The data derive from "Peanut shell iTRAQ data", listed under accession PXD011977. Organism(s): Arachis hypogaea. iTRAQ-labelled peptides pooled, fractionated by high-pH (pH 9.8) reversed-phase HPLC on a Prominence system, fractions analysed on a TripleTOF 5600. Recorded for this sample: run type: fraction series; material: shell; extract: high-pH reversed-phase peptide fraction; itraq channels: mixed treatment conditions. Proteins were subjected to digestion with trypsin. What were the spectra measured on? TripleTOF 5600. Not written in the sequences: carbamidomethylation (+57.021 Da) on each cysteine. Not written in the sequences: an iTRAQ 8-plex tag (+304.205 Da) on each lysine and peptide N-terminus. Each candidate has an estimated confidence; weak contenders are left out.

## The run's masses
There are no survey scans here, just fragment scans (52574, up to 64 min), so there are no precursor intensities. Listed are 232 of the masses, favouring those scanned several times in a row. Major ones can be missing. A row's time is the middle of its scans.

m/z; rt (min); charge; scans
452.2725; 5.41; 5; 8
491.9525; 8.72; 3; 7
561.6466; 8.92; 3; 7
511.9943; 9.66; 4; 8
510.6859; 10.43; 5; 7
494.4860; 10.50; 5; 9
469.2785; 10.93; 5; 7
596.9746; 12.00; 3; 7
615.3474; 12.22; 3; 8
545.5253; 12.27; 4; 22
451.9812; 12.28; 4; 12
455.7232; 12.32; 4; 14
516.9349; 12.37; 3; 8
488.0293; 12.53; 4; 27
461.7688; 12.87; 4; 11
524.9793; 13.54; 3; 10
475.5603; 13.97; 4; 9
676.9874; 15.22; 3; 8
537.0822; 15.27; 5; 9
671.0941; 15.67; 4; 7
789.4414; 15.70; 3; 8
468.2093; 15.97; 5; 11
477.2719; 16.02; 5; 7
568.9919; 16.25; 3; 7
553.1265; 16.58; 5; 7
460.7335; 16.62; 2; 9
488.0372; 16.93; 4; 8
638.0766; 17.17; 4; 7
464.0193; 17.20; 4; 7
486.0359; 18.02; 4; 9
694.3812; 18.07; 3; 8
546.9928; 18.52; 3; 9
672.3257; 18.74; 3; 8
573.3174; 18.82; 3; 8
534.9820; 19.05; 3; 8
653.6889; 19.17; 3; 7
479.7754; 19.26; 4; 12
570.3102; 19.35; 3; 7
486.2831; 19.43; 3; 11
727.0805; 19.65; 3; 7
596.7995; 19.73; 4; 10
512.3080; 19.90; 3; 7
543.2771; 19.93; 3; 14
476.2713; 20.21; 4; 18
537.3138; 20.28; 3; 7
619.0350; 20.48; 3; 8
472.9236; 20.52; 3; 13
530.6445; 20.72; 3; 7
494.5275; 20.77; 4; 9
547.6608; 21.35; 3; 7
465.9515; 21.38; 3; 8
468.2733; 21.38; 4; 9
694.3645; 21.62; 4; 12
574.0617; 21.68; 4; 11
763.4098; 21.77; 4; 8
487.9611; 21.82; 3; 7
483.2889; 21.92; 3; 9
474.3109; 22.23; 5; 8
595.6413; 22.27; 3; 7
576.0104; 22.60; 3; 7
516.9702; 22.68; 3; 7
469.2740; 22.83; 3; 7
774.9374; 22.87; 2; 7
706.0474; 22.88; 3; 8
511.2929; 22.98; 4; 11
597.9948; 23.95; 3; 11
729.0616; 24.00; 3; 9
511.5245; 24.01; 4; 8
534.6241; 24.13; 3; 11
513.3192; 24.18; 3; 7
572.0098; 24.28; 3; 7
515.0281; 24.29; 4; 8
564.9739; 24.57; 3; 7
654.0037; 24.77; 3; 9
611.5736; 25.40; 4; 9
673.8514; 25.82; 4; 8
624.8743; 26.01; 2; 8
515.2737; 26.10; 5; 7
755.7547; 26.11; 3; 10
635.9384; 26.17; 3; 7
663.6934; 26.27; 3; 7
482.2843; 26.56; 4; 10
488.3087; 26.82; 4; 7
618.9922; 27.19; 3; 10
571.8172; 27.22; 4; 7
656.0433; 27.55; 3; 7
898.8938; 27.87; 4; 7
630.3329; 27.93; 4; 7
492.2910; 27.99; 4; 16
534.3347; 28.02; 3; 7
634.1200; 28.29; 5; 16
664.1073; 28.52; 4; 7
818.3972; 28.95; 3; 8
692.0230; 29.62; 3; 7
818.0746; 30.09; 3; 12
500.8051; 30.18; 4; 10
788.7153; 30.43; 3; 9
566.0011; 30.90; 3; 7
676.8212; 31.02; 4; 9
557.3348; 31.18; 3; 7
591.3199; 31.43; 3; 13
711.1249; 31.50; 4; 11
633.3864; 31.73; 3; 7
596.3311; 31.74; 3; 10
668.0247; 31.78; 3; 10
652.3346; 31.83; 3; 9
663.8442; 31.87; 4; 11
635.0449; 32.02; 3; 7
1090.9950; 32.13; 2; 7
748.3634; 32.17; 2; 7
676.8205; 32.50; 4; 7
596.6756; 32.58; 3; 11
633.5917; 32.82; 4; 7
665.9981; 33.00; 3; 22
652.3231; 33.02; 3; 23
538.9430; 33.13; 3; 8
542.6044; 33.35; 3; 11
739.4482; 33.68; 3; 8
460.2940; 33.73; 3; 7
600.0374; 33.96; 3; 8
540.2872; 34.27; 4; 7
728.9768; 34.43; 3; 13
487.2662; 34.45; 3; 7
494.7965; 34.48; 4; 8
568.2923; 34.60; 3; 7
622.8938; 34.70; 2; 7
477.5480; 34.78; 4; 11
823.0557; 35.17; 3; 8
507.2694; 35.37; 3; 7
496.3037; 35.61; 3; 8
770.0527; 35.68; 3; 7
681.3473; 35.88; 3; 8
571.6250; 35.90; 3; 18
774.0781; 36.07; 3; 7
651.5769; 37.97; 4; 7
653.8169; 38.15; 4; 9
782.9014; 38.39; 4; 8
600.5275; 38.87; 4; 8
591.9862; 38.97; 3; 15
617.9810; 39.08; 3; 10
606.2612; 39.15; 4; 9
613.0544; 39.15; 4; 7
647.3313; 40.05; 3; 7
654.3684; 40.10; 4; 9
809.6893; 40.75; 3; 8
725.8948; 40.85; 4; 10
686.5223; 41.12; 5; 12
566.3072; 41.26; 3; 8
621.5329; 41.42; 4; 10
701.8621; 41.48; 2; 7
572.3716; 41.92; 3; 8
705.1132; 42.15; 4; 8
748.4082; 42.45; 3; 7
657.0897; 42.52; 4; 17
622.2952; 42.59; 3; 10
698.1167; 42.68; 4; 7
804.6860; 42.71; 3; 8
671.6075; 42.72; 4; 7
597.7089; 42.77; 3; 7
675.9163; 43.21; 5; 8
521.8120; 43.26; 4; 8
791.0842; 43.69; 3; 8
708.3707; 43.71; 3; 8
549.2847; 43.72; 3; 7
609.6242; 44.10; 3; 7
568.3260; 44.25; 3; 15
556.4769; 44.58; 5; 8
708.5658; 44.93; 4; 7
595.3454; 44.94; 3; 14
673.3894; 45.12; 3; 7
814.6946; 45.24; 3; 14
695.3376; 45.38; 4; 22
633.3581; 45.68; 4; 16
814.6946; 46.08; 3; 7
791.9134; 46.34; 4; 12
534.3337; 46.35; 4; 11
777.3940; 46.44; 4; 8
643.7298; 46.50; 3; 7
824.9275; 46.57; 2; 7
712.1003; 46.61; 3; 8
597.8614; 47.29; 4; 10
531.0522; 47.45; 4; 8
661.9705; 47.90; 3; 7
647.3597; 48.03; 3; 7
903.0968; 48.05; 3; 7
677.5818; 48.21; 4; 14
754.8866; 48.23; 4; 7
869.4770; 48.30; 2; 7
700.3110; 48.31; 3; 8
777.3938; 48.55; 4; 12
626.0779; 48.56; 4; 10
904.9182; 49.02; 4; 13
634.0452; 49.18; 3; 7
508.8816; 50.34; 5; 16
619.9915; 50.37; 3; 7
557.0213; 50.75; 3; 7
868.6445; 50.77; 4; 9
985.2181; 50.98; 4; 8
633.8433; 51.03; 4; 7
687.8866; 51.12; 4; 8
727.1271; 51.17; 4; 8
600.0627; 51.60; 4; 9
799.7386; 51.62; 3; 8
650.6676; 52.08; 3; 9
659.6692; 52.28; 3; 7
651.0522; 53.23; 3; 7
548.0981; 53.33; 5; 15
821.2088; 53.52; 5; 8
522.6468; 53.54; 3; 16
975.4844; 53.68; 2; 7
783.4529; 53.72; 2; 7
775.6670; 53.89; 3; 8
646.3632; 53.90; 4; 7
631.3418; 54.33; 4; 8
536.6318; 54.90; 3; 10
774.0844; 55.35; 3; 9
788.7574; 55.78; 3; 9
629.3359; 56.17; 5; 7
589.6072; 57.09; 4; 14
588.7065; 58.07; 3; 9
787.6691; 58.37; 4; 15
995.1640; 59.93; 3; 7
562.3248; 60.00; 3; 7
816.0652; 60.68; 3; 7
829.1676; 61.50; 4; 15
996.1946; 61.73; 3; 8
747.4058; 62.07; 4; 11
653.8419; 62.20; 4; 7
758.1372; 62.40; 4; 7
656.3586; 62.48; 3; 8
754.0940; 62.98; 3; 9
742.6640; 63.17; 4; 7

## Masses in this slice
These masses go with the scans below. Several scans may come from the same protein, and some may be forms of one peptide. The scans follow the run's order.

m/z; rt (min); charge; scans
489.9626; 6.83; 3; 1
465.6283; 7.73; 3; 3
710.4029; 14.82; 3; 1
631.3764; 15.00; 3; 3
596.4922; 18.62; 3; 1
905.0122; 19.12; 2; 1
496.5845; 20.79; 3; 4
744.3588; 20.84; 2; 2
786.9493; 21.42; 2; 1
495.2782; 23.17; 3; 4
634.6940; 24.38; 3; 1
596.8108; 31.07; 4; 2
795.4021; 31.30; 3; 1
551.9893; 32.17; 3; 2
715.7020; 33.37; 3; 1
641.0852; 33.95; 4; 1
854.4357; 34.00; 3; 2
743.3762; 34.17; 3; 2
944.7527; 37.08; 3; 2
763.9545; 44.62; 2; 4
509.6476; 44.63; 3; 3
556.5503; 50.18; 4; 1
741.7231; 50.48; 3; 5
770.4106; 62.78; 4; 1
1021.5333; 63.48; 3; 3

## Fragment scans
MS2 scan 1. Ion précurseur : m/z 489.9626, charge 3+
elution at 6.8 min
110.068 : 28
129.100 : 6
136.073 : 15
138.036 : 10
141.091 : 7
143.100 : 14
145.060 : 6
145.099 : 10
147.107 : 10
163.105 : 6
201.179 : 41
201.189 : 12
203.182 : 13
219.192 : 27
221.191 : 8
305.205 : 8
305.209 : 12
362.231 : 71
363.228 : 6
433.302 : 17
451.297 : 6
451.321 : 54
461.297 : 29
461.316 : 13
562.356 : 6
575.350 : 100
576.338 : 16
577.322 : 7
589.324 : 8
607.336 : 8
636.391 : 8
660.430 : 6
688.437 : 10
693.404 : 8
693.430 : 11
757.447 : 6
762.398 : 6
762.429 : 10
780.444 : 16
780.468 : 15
Matched peaks: b3 = 575.350, b1 = 362.231, y1 = 451.321, b2 = 461.297, a2 = 433.302, y5 = 780.444, y4 = 693.430, y5-H2O = 762.429, b4 = 688.437, y3 = 636.391, b5-H2O = 757.447, a4 = 660.430, y2-NH3 = 562.356, internal SG = 145.060
Matches:
1. GVNISGGQK 0.65
2. GVNLSGGQK 0.30
From: ABC-type xenobiotic transporter (Ahy_A10g051313, A0A445BCC1)

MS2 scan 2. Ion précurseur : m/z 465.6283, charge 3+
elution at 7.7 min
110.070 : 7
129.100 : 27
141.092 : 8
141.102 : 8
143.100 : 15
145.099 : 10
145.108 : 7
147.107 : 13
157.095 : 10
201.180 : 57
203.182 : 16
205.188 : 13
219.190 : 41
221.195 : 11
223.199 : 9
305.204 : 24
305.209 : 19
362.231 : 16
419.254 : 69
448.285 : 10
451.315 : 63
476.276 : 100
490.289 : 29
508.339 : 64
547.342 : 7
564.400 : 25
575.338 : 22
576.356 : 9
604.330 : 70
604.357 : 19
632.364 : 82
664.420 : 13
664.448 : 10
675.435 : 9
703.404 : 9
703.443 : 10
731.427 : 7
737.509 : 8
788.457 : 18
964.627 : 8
Matched peaks: b2 = 476.276, b4 = 632.364, y2 = 508.339, y1 = 451.315, internal VG-CO = 129.100, b3 = 575.338, intact tag = 305.209, b6 = 788.457, b1 = 362.231, y4 = 664.420, internal VG = 157.095, a2 = 448.285, b5 = 731.427, a3 = 547.342
Matches:
1. GNVGVGVGK 0.99
From: Small ribosomal subunit protein uS5c (Ahy_B10g101078, A0A444WYM2)

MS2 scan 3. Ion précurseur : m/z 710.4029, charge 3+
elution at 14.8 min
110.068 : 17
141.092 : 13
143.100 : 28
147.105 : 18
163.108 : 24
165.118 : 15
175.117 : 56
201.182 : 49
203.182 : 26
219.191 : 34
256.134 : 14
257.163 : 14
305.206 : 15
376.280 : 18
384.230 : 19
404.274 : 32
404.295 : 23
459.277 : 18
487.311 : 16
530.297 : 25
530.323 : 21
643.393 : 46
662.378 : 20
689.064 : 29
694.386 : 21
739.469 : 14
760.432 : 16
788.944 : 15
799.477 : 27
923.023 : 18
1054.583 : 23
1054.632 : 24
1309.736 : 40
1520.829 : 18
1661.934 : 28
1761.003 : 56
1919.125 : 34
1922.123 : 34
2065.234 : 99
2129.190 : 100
Matched peaks: parent = 2129.190, y1 = 175.117, y7 = 643.393, y15 = 1309.736, b1 = 404.274, y18-CH4SO = 1661.934, y9 = 799.477, y6 = 530.297, y12 = 1054.583, b11²⁺ = 694.386, y4-H2O = 384.230, b5²⁺ = 459.277, a1 = 376.280, y2-NH3 = 257.163
Matches:
1. VM(+15.99)LRPASPGTGVIAGGAVR 0.99
From: Small ribosomal subunit protein uS5c (Ahy_B10g101078, A0A444WYM2)

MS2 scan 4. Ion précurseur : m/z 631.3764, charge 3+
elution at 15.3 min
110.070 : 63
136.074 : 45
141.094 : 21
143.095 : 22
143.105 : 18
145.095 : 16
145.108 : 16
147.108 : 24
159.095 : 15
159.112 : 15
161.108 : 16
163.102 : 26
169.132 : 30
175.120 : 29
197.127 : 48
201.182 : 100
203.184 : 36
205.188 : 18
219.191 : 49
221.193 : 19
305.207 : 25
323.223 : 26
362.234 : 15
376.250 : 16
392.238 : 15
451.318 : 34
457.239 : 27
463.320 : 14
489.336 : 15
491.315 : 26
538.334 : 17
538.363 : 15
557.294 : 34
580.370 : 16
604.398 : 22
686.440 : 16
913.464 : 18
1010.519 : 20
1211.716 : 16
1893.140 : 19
Matched peaks: Imm-H = 110.070, y1 = 451.318, b2 = 491.315, b3 = 604.398, y2 = 580.370, b1 = 392.238, a2 = 463.320
Matches:
1. SVLVSNGVLHEK with an M+2 precursor 0.30
2. SVLVSN(+0.98)GVLHEK with an M+1 precursor 0.20
3. AIRVTHARCAK with an M+1 precursor 0.05
From: Inositol-1-monophosphatase (Ahy_B03g066265, A0A445A3U1), if the peptide is right

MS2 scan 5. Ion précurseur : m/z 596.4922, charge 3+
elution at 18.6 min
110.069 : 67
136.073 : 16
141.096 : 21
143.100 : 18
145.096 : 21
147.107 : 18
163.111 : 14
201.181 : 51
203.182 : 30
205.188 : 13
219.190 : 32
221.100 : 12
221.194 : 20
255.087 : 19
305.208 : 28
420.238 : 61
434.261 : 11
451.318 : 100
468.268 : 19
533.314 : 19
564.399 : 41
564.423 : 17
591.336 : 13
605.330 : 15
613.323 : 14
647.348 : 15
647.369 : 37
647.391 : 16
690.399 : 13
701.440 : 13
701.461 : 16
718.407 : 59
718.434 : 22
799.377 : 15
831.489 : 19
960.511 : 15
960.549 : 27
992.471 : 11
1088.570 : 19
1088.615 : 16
Matched peaks: nothing assigned
Matches: no peptide assigned

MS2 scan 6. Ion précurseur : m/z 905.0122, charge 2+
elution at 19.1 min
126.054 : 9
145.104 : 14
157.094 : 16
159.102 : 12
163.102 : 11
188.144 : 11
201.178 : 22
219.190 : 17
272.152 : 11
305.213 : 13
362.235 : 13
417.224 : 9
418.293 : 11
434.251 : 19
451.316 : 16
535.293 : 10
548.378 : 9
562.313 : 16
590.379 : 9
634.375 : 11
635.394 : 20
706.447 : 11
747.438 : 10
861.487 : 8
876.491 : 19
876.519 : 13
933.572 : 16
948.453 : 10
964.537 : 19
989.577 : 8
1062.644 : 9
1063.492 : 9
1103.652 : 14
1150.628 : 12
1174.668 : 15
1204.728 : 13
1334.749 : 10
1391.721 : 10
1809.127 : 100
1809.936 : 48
Matched peaks: y3 = 635.394, b1 = 434.251, b5 = 876.491, y1 = 451.316, y6 = 933.572, b8 = 1174.668, intact tag = 305.213, y4 = 706.447, b3 = 634.375, b4 = 747.438, b2 = 535.293, b6 = 989.577
Matches:
1. ETVLELNAPSK 0.99
From: Uncharacterized protein (Ahy_B03g062802, A0A444ZVR5)

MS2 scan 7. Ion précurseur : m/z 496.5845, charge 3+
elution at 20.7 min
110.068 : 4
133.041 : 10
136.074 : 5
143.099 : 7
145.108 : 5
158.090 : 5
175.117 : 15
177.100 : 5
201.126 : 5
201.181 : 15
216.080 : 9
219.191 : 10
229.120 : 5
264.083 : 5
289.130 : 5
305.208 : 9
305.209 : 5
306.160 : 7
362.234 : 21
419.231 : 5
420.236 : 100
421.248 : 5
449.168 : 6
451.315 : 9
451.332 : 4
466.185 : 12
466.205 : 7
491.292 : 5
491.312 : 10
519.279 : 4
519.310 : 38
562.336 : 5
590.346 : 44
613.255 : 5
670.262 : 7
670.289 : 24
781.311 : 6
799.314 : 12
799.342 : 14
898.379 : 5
Matched peaks: b1 = 420.236, b3 = 590.346, b2 = 519.310, y5 = 670.289, y1 = 175.117, y6 = 799.314, y3 = 466.185, a2 = 491.312, Imm-C(cam) = 133.041, y2 = 306.160, y3-NH3 = 449.168, y6-H2O = 781.311, y1-NH3 = 158.090, intact tag = 305.209, y4 = 613.255, y2-NH3 = 289.130, y7 = 898.379, a3 = 562.336
Matches:
1. DVAVEGFCMR 0.99
From: Protein EXORDIUM-like (Ahy_A03g010579, A0A445DMT4)

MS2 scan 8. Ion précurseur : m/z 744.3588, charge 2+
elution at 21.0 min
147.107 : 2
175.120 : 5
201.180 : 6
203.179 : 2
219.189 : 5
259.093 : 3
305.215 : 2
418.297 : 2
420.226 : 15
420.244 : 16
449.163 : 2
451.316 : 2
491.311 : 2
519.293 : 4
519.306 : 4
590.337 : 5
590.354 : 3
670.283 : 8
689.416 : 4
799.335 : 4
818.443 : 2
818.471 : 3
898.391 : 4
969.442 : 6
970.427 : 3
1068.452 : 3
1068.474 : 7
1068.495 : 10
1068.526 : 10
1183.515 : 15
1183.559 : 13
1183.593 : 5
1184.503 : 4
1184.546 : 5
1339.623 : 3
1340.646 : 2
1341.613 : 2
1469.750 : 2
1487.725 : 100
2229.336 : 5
The same neutral mass as scan 7, at another charge and at about the same time. The peaks in common include scan 7's b1, b2, b3, y1, y5 and y7.
Matched peaks: parent = 1487.725, b1 = 420.244, y9 = 1068.495, y5 = 670.283, y8 = 969.442, y1 = 175.120, b3 = 590.337, y6 = 799.335, y7 = 898.391, b4 = 689.416, b2 = 519.306, a2 = 491.311, y3-NH3 = 449.163, b5 = 818.443, intact tag = 305.215
Matches:
1. DVAVEGFCMR 0.99
From: Protein EXORDIUM-like (Ahy_A03g010579, A0A445DMT4)

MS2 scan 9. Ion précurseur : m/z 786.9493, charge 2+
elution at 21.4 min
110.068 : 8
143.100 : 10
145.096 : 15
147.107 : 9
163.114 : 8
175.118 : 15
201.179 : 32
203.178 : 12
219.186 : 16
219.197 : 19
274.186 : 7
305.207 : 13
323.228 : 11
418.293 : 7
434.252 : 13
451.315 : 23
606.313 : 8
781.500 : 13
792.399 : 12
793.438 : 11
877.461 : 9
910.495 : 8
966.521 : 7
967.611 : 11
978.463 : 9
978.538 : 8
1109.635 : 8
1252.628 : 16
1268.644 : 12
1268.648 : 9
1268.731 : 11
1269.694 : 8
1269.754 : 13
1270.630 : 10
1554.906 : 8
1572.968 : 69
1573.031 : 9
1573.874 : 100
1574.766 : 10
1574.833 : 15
Matched peaks: y1 = 175.118, y7 = 781.500, b1 = 434.252, b5 = 792.399, y9 = 967.611, b3 = 606.313, y2 = 274.186
Matches:
1. EGDSVPPISLVR 0.90
From: Uncharacterized protein (Ahy_B03g062802, A0A444ZVR5)

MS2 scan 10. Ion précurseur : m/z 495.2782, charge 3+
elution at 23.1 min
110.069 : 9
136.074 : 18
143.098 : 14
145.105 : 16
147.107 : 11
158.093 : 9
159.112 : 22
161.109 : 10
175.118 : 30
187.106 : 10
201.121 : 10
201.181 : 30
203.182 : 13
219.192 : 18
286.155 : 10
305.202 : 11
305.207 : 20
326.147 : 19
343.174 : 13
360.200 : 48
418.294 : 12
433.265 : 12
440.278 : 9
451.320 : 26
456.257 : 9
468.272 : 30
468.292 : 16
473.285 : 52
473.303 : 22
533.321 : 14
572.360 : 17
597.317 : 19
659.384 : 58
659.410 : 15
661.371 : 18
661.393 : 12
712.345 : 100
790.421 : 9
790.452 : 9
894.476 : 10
Matched peaks: b3 = 712.345, y6 = 659.384, y4 = 473.285, y3 = 360.200, y1 = 175.118, b1 = 468.272, internal SV-CO = 159.112, b2 = 597.317, Imm-Y = 136.074, y5 = 572.360, y3-NH3 = 343.174, y2-NH3 = 286.155, internal SV = 187.106, a1 = 440.278, y1-NH3 = 158.093, y4-NH3 = 456.257
Matches:
1. YEDISVLGQR 0.99
From: Complex III subunit 9 (Ahy_A06g028204, A0A445CQN5)

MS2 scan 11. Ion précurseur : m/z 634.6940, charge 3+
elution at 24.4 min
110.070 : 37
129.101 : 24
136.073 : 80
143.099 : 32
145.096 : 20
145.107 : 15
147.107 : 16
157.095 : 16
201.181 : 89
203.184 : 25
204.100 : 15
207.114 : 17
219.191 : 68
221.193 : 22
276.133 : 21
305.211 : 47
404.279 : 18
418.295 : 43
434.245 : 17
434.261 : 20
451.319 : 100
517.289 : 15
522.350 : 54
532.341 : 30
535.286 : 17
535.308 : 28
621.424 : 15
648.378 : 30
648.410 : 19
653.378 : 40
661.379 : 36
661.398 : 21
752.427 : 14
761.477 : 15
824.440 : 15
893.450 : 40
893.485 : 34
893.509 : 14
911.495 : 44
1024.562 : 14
Matched peaks: y1 = 451.319, Imm-Y = 136.073, y2 = 522.350, intact tag = 305.211, b5 = 911.495, b1 = 418.295, b5-H2O = 893.450, b3 = 661.379, b2 = 532.341, y3 = 621.424, b4 = 824.440, b6 = 1024.562
Matches:
1. INEYSLAADVAK 0.99
From: Brix domain-containing protein (Ahy_A03g016286, A0A445E2R7)

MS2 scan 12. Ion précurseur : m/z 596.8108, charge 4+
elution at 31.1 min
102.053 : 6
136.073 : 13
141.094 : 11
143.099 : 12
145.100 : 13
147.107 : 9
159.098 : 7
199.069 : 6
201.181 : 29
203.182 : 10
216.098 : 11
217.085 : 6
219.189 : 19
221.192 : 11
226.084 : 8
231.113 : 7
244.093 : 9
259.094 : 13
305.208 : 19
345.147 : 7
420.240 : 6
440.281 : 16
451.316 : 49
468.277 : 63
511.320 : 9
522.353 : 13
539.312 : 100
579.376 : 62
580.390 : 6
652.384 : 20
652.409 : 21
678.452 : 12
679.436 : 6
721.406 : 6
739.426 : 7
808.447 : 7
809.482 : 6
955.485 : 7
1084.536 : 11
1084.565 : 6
Matched peaks: b2 = 539.312, b1 = 468.277, y3 = 579.376, y1 = 451.316, a1 = 440.281, Imm-Y = 136.073, internal EE = 259.094, y2 = 522.353, y4 = 678.452, internal TN = 216.098, b7 = 1084.536, internal NE = 244.093, a2 = 511.320, internal NE-H2O = 226.084, b4 = 739.426, b5-H2O = 808.447, b4-H2O = 721.406, y5 = 809.482
Matches:
1. YAISSEEFTNEMVGAK 0.99
From: Uncharacterized protein (Ahy_B03g062802, A0A444ZVR5)

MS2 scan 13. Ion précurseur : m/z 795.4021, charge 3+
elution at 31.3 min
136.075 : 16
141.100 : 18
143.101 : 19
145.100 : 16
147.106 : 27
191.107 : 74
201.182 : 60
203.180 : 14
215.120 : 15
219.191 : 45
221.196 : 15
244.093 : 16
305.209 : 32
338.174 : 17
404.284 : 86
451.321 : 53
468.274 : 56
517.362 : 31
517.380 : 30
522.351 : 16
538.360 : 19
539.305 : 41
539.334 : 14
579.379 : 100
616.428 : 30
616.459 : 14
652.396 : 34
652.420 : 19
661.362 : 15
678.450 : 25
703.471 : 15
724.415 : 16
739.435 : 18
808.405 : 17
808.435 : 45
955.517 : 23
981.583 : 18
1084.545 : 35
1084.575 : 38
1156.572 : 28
The same neutral mass as scan 12, in a different charge state and at about the same time. Shared peaks include scan 12's b1, b2, b4, b7, y1, y2, y3 and y4.
Matched peaks: y3 = 579.379, b1 = 468.274, y1 = 451.321, b5-H2O = 808.435, b2 = 539.305, b7 = 1084.545, b3 = 652.396, y4 = 678.450, b6 = 955.517, b4 = 739.435, y2 = 522.351, Imm-Y = 136.075
Matches:
1. YAISSEEFTNEMVGAK 0.99
From: Uncharacterized protein (Ahy_B03g062802, A0A444ZVR5)

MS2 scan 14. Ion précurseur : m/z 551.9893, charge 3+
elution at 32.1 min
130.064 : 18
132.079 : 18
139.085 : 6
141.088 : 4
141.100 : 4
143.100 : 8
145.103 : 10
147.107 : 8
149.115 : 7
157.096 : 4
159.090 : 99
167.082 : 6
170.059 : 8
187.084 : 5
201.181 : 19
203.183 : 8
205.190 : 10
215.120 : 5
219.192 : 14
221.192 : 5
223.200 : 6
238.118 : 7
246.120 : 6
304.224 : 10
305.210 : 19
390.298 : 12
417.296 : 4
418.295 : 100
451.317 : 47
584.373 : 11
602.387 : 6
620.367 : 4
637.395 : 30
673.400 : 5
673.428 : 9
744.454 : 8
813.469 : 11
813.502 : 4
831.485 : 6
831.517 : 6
Matched peaks: b1 = 418.295, Imm-W = 159.090, y1 = 451.317, y2 = 637.395, intact tag = 305.210, a1 = 390.298, b6-H2O = 813.469, b3-H2O = 584.373, b5 = 744.454, b6 = 831.485, y2-NH3 = 620.367
Matches:
1. LPSAASWWK 0.99
From: Protein EXORDIUM-like (Ahy_A03g010579, A0A445DMT4)

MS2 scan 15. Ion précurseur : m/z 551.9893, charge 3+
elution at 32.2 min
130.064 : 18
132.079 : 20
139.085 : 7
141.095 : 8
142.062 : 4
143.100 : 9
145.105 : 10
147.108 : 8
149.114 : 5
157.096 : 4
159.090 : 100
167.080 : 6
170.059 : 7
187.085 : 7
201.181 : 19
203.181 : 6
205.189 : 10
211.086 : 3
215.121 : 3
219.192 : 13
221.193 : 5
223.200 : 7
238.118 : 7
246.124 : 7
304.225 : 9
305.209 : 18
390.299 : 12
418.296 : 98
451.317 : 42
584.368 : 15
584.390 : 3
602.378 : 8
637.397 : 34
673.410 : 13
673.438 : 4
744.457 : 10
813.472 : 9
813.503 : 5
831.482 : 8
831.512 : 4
Same precursor as scan 14 and at about the same time. The peaks in common include that scan's b1, b5, b6, y1 and y2.
Matched peaks: Imm-W = 159.090, b1 = 418.296, y1 = 451.317, y2 = 637.397, intact tag = 305.209, b3-H2O = 584.368, b4 = 673.410, a1 = 390.299, b5 = 744.457, b6-H2O = 813.472, b6 = 831.482, b3 = 602.378
Matches:
1. LPSAASWWK 0.99
From: Protein EXORDIUM-like (Ahy_A03g010579, A0A445DMT4)

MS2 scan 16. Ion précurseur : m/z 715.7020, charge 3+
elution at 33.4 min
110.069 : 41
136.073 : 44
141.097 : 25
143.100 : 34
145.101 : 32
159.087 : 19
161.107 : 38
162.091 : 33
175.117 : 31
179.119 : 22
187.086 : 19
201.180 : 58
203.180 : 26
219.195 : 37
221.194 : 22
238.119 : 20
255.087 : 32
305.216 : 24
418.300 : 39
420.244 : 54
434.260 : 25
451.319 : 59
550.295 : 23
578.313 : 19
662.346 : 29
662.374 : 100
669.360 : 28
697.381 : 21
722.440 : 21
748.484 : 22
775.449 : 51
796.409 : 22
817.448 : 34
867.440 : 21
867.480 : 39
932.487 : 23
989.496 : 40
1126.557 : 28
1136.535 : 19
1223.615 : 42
Matched peaks: b3 = 662.374, b1 = 420.244, b4 = 775.449, y11 = 1223.615, y9 = 989.496, y7 = 817.448, y1 = 175.117, y10 = 1126.557, intact tag = 305.216, y8 = 932.487
Matches:
1. DLELFPHGDLTEIGER 0.99
From: a variant or close relative of ABC-type xenobiotic transporter (Ahy_A10g051313, A0A445BCC1)

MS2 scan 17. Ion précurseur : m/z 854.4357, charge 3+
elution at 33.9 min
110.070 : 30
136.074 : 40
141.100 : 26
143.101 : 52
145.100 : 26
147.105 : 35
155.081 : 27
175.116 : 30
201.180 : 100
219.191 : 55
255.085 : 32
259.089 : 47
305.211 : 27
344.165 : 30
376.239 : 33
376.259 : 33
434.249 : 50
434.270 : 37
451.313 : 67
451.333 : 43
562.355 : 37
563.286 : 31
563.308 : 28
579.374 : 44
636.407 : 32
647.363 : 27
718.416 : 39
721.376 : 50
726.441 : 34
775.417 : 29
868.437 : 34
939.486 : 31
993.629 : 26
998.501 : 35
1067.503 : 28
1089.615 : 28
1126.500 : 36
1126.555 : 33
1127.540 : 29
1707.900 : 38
Matched peaks: y1 = 451.313, b1 = 434.249, b4 = 721.376, y2 = 579.374, y10²⁺ = 718.416, y2-NH3 = 562.355, b7 = 1126.500, y3 = 726.441, b5 = 868.437, b2 = 563.308, intact tag = 305.211
Matches:
1. EEGTFEELSNQGPLFQK 0.99
From: ABC-type xenobiotic transporter (Ahy_A10g051313, A0A445BCC1)

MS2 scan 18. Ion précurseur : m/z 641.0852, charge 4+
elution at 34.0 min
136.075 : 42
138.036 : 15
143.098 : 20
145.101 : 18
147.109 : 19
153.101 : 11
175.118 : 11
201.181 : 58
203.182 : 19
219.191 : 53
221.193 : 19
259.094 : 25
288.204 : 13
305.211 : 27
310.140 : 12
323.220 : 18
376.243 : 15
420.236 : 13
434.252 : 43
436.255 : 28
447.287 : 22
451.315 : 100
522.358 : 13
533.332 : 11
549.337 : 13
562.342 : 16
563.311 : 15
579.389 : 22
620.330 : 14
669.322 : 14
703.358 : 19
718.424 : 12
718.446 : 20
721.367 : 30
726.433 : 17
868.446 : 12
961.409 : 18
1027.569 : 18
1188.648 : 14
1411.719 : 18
Same neutral mass as scan 17, in a different charge state and at about the same time. Recurring here: that scan's b1, b4, b5, y1, y3 and y10²⁺.
Matched peaks: y1 = 451.315, b1 = 434.252, b4 = 721.367, intact tag = 305.211, b4-H2O = 703.358, y3 = 726.433, y2-NH3 = 562.342, b3 = 620.330, y10²⁺ = 718.424, b5 = 868.446
Matches:
1. EEGTFEELSNQGPLFQK 0.90
From: ABC-type xenobiotic transporter (Ahy_A10g051313, A0A445BCC1)

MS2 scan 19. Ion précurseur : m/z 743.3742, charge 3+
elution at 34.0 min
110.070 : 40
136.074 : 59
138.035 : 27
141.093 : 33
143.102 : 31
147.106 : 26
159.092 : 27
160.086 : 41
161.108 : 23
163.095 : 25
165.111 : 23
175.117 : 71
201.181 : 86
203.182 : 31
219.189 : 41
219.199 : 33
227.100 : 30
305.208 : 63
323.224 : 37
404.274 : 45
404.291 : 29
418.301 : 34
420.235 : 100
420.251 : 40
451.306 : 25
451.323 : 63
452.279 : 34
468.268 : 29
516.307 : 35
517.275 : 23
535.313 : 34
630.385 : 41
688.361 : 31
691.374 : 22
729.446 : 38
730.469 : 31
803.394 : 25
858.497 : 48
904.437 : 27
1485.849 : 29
Matched peaks: y1 = 175.117, intact tag = 305.208, Imm-Y = 136.074, b1 = 404.274, y4 = 516.307, b2 = 535.313, y6 = 688.361, y8 = 904.437, y7 = 803.394
Matches:
1. VMYGDQLNVTN(+0.98)GDLLDR 0.65
2. VMYGDQLNVTNGDLLDR with an M+1 precursor 0.05
From: SAP30-binding protein (Ahy_B10g100616, A0A444WXB4), if the peptide is right

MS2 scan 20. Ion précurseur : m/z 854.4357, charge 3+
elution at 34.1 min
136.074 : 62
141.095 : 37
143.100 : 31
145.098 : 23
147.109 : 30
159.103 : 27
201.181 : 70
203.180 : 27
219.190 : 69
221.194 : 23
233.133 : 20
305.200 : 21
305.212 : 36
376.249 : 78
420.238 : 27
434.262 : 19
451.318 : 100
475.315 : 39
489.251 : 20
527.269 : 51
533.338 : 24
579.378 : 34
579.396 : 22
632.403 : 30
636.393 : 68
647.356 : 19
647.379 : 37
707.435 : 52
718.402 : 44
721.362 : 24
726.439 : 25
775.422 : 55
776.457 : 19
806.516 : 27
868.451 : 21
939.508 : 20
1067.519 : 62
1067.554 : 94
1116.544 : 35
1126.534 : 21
Same precursor as scan 17 and at about the same time. Recurring here: scan 17's b4, b5, y1, y2, y3 and y10²⁺.
Matched peaks: y1 = 451.318, y10²⁺ = 718.402, intact tag = 305.212, y2 = 579.378, y3 = 726.439, b4 = 721.362, b5 = 868.451, b7 = 1126.534, b1 = 434.262
Matches:
1. EEGTFEELSNQGPLFQK 0.90
From: ABC-type xenobiotic transporter (Ahy_A10g051313, A0A445BCC1)

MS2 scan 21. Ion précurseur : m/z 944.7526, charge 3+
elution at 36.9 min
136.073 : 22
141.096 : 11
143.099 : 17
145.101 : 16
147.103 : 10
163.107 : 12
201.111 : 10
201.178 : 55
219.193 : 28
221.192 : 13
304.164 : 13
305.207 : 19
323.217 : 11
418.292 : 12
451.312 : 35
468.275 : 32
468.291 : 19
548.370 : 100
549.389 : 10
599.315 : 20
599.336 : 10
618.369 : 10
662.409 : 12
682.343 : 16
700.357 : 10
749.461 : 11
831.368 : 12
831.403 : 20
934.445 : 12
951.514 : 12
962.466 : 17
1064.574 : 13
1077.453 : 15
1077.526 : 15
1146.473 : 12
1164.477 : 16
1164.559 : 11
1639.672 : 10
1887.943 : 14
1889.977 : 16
Matched peaks: y2 = 548.370, y1 = 451.312, b1 = 468.275, Imm-Y = 136.073, b4 = 831.403, b2 = 599.315, b3-H2O = 682.343, b6 = 1077.453, y7 = 1064.574, y6 = 951.514, y3 = 662.409, b7-H2O = 1146.473, b3 = 700.357, b11 = 1639.672
Matches:
1. YMTMMDSMTNEELDSSNPK 0.99
From: Signal recognition particle 54 kDa protein (Ahy_B05g074560, A0A444YZJ2)

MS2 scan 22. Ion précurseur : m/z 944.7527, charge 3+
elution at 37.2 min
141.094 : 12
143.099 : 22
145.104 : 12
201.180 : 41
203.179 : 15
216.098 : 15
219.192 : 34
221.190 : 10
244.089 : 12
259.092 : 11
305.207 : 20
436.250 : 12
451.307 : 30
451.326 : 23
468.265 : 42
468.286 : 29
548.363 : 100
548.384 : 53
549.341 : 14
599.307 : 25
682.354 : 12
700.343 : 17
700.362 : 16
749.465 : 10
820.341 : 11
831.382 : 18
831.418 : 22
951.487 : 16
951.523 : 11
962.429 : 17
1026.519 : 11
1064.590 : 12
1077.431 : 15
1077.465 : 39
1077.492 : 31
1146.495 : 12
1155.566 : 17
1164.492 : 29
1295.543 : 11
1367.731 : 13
Same precursor as scan 21 and at about the same time. The peaks in common include scan 21's b2, b3, b4, b6, y2, y6 and y7.
Matched peaks: y2 = 548.363, b6 = 1077.465, b7 = 1164.492, b2 = 599.307, y1 = 451.326, b4 = 831.418, b5 = 962.429, b3 = 700.362, b3-H2O = 682.354, y7 = 1064.590, b7-H2O = 1146.495, b8 = 1295.543, y6 = 951.523
Matches:
1. YMTMMDSMTNEELDSSNPK 0.99
From: Signal recognition particle 54 kDa protein (Ahy_B05g074560, A0A444YZJ2)

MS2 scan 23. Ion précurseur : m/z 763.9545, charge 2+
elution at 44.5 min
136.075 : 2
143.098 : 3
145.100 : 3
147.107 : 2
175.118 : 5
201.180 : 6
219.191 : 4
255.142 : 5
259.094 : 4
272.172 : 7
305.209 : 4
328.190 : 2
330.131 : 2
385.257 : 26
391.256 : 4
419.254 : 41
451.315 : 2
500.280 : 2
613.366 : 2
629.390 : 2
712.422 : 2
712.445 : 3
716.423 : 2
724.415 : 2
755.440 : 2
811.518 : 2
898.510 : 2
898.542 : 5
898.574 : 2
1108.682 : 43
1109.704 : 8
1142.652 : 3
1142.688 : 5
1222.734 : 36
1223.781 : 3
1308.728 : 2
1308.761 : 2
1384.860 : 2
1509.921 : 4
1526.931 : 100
Matched peaks: y10 = 1108.682, b1 = 419.254, y3 = 385.257, y2 = 272.172, y8 = 898.542, y1 = 175.118, y2-NH3 = 255.142, b8 = 1142.688, a1 = 391.256, y6 = 712.445, y5 = 613.366, b3 = 629.390, parent-NH3²⁺ = 755.440, y7 = 811.518, internal VLD = 328.190, y4 = 500.280, b4 = 716.423
Matches:
1. NPLSVVLDIPR 0.99
From: Mce/MlaD domain-containing protein (Ahy_A07g031539, A0A445C4C4)

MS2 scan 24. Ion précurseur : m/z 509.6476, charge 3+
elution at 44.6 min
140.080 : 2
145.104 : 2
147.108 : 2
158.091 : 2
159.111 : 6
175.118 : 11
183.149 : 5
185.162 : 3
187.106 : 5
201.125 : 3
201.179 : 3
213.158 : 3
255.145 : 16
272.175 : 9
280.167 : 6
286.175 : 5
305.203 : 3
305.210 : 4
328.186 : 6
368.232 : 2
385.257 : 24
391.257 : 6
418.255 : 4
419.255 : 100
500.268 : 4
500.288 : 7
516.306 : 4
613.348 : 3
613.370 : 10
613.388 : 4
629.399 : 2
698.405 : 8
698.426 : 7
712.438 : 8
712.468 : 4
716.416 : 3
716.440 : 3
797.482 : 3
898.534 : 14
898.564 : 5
Same neutral mass as scan 23, at another charge and at about the same time. Shared peaks include that scan's b4, y1, y2, y3, y4, y5, y6 and y8.
Matched peaks: b1 = 419.255, y3 = 385.257, y2-NH3 = 255.145, y8 = 898.534, y1 = 175.118, y5 = 613.370, y2 = 272.175, y6 = 712.438, b4-H2O = 698.405, y4 = 500.288, a1 = 391.257, internal VLD = 328.186, internal SV = 187.106, internal SVV = 286.175, b2 = 516.306, b4 = 716.416, internal LS = 201.125, b5-H2O = 797.482, y1-NH3 = 158.091, y3-NH3 = 368.232, b3 = 629.399
Matches:
1. NPLSVVLDIPR 0.99
From: Mce/MlaD domain-containing protein (Ahy_A07g031539, A0A445C4C4)

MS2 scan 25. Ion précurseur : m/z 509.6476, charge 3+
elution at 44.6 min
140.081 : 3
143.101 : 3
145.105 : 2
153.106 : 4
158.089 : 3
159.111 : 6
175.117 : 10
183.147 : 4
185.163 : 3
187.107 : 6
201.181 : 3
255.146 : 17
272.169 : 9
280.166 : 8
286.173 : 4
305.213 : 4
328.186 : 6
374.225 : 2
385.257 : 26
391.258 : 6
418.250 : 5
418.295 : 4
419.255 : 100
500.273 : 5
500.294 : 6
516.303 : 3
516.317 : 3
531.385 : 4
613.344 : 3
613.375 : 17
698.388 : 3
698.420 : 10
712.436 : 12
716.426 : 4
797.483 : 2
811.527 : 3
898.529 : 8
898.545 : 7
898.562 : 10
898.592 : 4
Same precursor as scan 24 and at about the same time. Shared peaks include that scan's b2, b4, y1, y2, y3, y5, y6 and y8.
Matched peaks: b1 = 419.255, y3 = 385.257, y2-NH3 = 255.146, y5 = 613.375, y6 = 712.436, y1 = 175.117, b4-H2O = 698.420, y2 = 272.169, y8 = 898.529, internal SV = 187.107, a1 = 391.258, internal SV-CO = 159.111, internal VLD = 328.186, y4 = 500.273, internal SVV = 286.173, intact tag = 305.213, b4 = 716.426, b2 = 516.303, b5-H2O = 797.483
Matches:
1. NPLSVVLDIPR 0.99
From: Mce/MlaD domain-containing protein (Ahy_A07g031539, A0A445C4C4)

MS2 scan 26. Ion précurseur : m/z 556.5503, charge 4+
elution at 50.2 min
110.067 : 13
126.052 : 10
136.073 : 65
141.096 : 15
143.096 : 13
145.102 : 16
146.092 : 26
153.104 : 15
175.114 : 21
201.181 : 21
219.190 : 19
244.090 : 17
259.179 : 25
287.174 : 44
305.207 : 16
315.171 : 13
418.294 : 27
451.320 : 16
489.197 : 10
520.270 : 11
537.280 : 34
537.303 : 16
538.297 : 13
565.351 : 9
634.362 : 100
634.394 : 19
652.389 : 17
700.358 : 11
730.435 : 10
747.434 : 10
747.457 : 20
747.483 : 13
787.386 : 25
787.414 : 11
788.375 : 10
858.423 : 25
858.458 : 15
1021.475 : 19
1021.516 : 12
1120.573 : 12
Matched peaks: b3 = 634.362, Imm-Y = 136.073, y4 = 537.280, b1 = 418.294, y6 = 787.386, y7 = 858.423, b4 = 747.457, y8 = 1021.475, y9 = 1120.573, y5 = 700.358, y4-NH3 = 520.270
Matches:
1. LTDLLQDVYASYPQHR 0.99
From: Uncharacterized protein (Ahy_B03g062802, A0A444ZVR5)

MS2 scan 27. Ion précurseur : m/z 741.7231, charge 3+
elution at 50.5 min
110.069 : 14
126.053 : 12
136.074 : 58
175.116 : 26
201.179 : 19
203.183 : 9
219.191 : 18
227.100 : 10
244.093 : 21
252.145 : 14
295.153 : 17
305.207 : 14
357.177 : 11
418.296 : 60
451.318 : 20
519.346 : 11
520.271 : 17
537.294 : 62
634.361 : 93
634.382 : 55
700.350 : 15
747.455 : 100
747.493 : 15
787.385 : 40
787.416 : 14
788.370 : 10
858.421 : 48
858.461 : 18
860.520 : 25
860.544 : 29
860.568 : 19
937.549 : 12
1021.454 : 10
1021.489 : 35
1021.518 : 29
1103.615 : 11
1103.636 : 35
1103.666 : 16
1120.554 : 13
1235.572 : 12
Same neutral mass as scan 26, at another charge and at about the same time. The peaks in common include that scan's b1, b3, b4, y5, y6, y7, y8 and y9.
Matched peaks: b4 = 747.455, b3 = 634.361, y4 = 537.294, b1 = 418.296, Imm-Y = 136.074, y7 = 858.421, y6 = 787.385, y8 = 1021.489, b5 = 860.544, y1 = 175.116, internal QD = 244.093, y4-NH3 = 520.271, y2-NH3 = 295.153, y5 = 700.350, Imm-H = 110.069, y9 = 1120.554, y10 = 1235.572, b2 = 519.346, b7 = 1103.615, internal LQD = 357.177
Matches:
1. LTDLLQDVYASYPQHR 0.99
From: Uncharacterized protein (Ahy_B03g062802, A0A444ZVR5)

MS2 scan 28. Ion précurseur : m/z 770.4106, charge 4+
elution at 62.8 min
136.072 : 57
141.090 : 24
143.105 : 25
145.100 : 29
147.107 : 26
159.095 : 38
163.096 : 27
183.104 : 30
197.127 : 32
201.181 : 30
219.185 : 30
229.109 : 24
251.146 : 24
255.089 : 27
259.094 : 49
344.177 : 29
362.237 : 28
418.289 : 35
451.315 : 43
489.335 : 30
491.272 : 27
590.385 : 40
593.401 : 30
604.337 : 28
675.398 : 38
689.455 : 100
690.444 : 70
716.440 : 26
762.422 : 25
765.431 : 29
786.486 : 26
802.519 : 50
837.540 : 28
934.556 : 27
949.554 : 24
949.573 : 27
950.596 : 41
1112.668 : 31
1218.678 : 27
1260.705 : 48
Matched peaks: b4 = 689.455, y4 = 690.444, b5 = 802.519, y1 = 451.315, b3 = 590.385, b1 = 418.289, y3 = 593.401, b2 = 489.335, b6 = 949.573
Matches:
1. IATVLM(+15.99)YLTDVEEGGETVFPAAK 0.90
From: procollagen-proline 4-dioxygenase (Ahy_Scaffold1g107160, A0A444WUM2)

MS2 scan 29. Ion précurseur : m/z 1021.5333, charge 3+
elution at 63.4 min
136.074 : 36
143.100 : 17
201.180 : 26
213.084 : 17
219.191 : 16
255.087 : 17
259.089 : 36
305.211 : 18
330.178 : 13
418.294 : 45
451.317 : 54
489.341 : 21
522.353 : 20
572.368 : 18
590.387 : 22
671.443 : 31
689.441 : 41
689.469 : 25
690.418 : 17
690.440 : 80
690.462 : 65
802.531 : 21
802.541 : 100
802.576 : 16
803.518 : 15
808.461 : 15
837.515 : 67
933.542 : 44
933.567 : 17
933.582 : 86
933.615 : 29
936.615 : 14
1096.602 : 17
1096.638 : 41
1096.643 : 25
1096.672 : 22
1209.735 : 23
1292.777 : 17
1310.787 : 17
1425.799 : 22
Compared with scan 28, this peptide measures about 16.04 Da lighter. The peaks in common include scan 28's b1, b2, b3, b4, b5, y1 and y4.
Matched peaks: y4 = 690.440, y5 = 837.515, y1 = 451.317, b1 = 418.294, b7 = 1096.638, b4 = 689.441, Imm-Y = 136.074, b4-H2O = 671.443, b8 = 1209.735, b3 = 590.387, b10 = 1425.799, b5 = 802.531, b2 = 489.341, y2 = 522.353, b3-H2O = 572.368, intact tag = 305.211, b6 = 933.567, b9 = 1310.787, b9-H2O = 1292.777
Matches:
1. IATVLMYLTDVEEGGETVFPAAK 0.99
From: procollagen-proline 4-dioxygenase (Ahy_Scaffold1g107160, A0A444WUM2)

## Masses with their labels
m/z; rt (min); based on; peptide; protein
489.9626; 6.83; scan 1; GVNISGGQK (I or L uncertain); ABC-type xenobiotic transporter (A0A445BCC1)
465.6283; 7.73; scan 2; GNVGVGVGK; Small ribosomal subunit protein uS5c (A0A444WYM2)
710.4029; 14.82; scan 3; VM(+15.99)LRPASPGTGVIAGGAVR; Small ribosomal subunit protein uS5c (A0A444WYM2)
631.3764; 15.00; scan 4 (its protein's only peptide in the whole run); SVLVSNGVLHEK with an M+2 precursor (only a guess); Inositol-1-monophosphatase (A0A445A3U1), if the peptide is right (rests on one peptide)
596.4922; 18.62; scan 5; unknown; -
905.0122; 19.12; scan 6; ETVLELNAPSK; Uncharacterized protein (A0A444ZVR5)
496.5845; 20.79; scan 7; DVAVEGFCMR; Protein EXORDIUM-like (A0A445DMT4)
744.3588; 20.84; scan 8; DVAVEGFCMR; Protein EXORDIUM-like (A0A445DMT4)
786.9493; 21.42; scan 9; EGDSVPPISLVR; Uncharacterized protein (A0A444ZVR5)
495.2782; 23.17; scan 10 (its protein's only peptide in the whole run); YEDISVLGQR; Complex III subunit 9 (A0A445CQN5) (rests on one peptide)
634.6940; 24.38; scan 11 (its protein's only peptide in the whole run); INEYSLAADVAK; Brix domain-containing protein (A0A445E2R7) (rests on one peptide)
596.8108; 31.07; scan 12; YAISSEEFTNEMVGAK; Uncharacterized protein (A0A444ZVR5)
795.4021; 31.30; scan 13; YAISSEEFTNEMVGAK; Uncharacterized protein (A0A444ZVR5)
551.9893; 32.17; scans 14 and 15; LPSAASWWK; Protein EXORDIUM-like (A0A445DMT4)
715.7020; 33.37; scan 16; DLELFPHGDLTEIGER; a variant or close relative of ABC-type xenobiotic transporter (A0A445BCC1)
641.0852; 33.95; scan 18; EEGTFEELSNQGPLFQK; ABC-type xenobiotic transporter (A0A445BCC1)
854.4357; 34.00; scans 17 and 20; EEGTFEELSNQGPLFQK; ABC-type xenobiotic transporter (A0A445BCC1)
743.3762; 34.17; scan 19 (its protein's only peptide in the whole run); VMYGDQLNVTN(+0.98)GDLLDR (uncertain); SAP30-binding protein (A0A444WXB4), if the peptide is right (rests on one peptide)
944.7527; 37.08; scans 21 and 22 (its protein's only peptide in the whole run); YMTMMDSMTNEELDSSNPK; Signal recognition particle 54 kDa protein (A0A444YZJ2) (rests on one peptide)
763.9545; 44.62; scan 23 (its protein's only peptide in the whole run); NPLSVVLDIPR; Mce/MlaD domain-containing protein (A0A445C4C4) (rests on one peptide)
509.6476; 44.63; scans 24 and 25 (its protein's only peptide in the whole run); NPLSVVLDIPR; Mce/MlaD domain-containing protein (A0A445C4C4) (rests on one peptide)
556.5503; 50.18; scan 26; LTDLLQDVYASYPQHR; Uncharacterized protein (A0A444ZVR5)
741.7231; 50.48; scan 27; LTDLLQDVYASYPQHR; Uncharacterized protein (A0A444ZVR5)
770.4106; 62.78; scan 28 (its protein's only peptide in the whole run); IATVLM(+15.99)YLTDVEEGGETVFPAAK; procollagen-proline 4-dioxygenase (A0A444WUM2) (rests on one peptide)
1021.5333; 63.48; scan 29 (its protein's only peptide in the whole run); IATVLMYLTDVEEGGETVFPAAK; procollagen-proline 4-dioxygenase (A0A444WUM2) (rests on one peptide)

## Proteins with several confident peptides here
- Scans 1, 16, 17, 18 and 20: 3 peptides of ABC-type xenobiotic transporter (Ahy_A10g051313, A0A445BCC1) or of its close relatives.
- Scans 2 and 3: 2 peptides of Small ribosomal subunit protein uS5c (Ahy_B10g101078, A0A444WYM2). These scans cover residues 182-190 and 233-251 of its 305 residues.
- Scans 6, 9, 12, 13, 26 and 27: 4 peptides of Uncharacterized protein (Ahy_B03g062802, A0A444ZVR5). These scans cover residues 647-662, 1143-1154, 1161-1176 and 1240-1250 of its 1479 residues.
- Scans 7, 8, 14 and 15: 2 peptides of Protein EXORDIUM-like (Ahy_A03g010579, A0A445DMT4). These scans cover residues 111-119 and 178-187 of its 335 residues.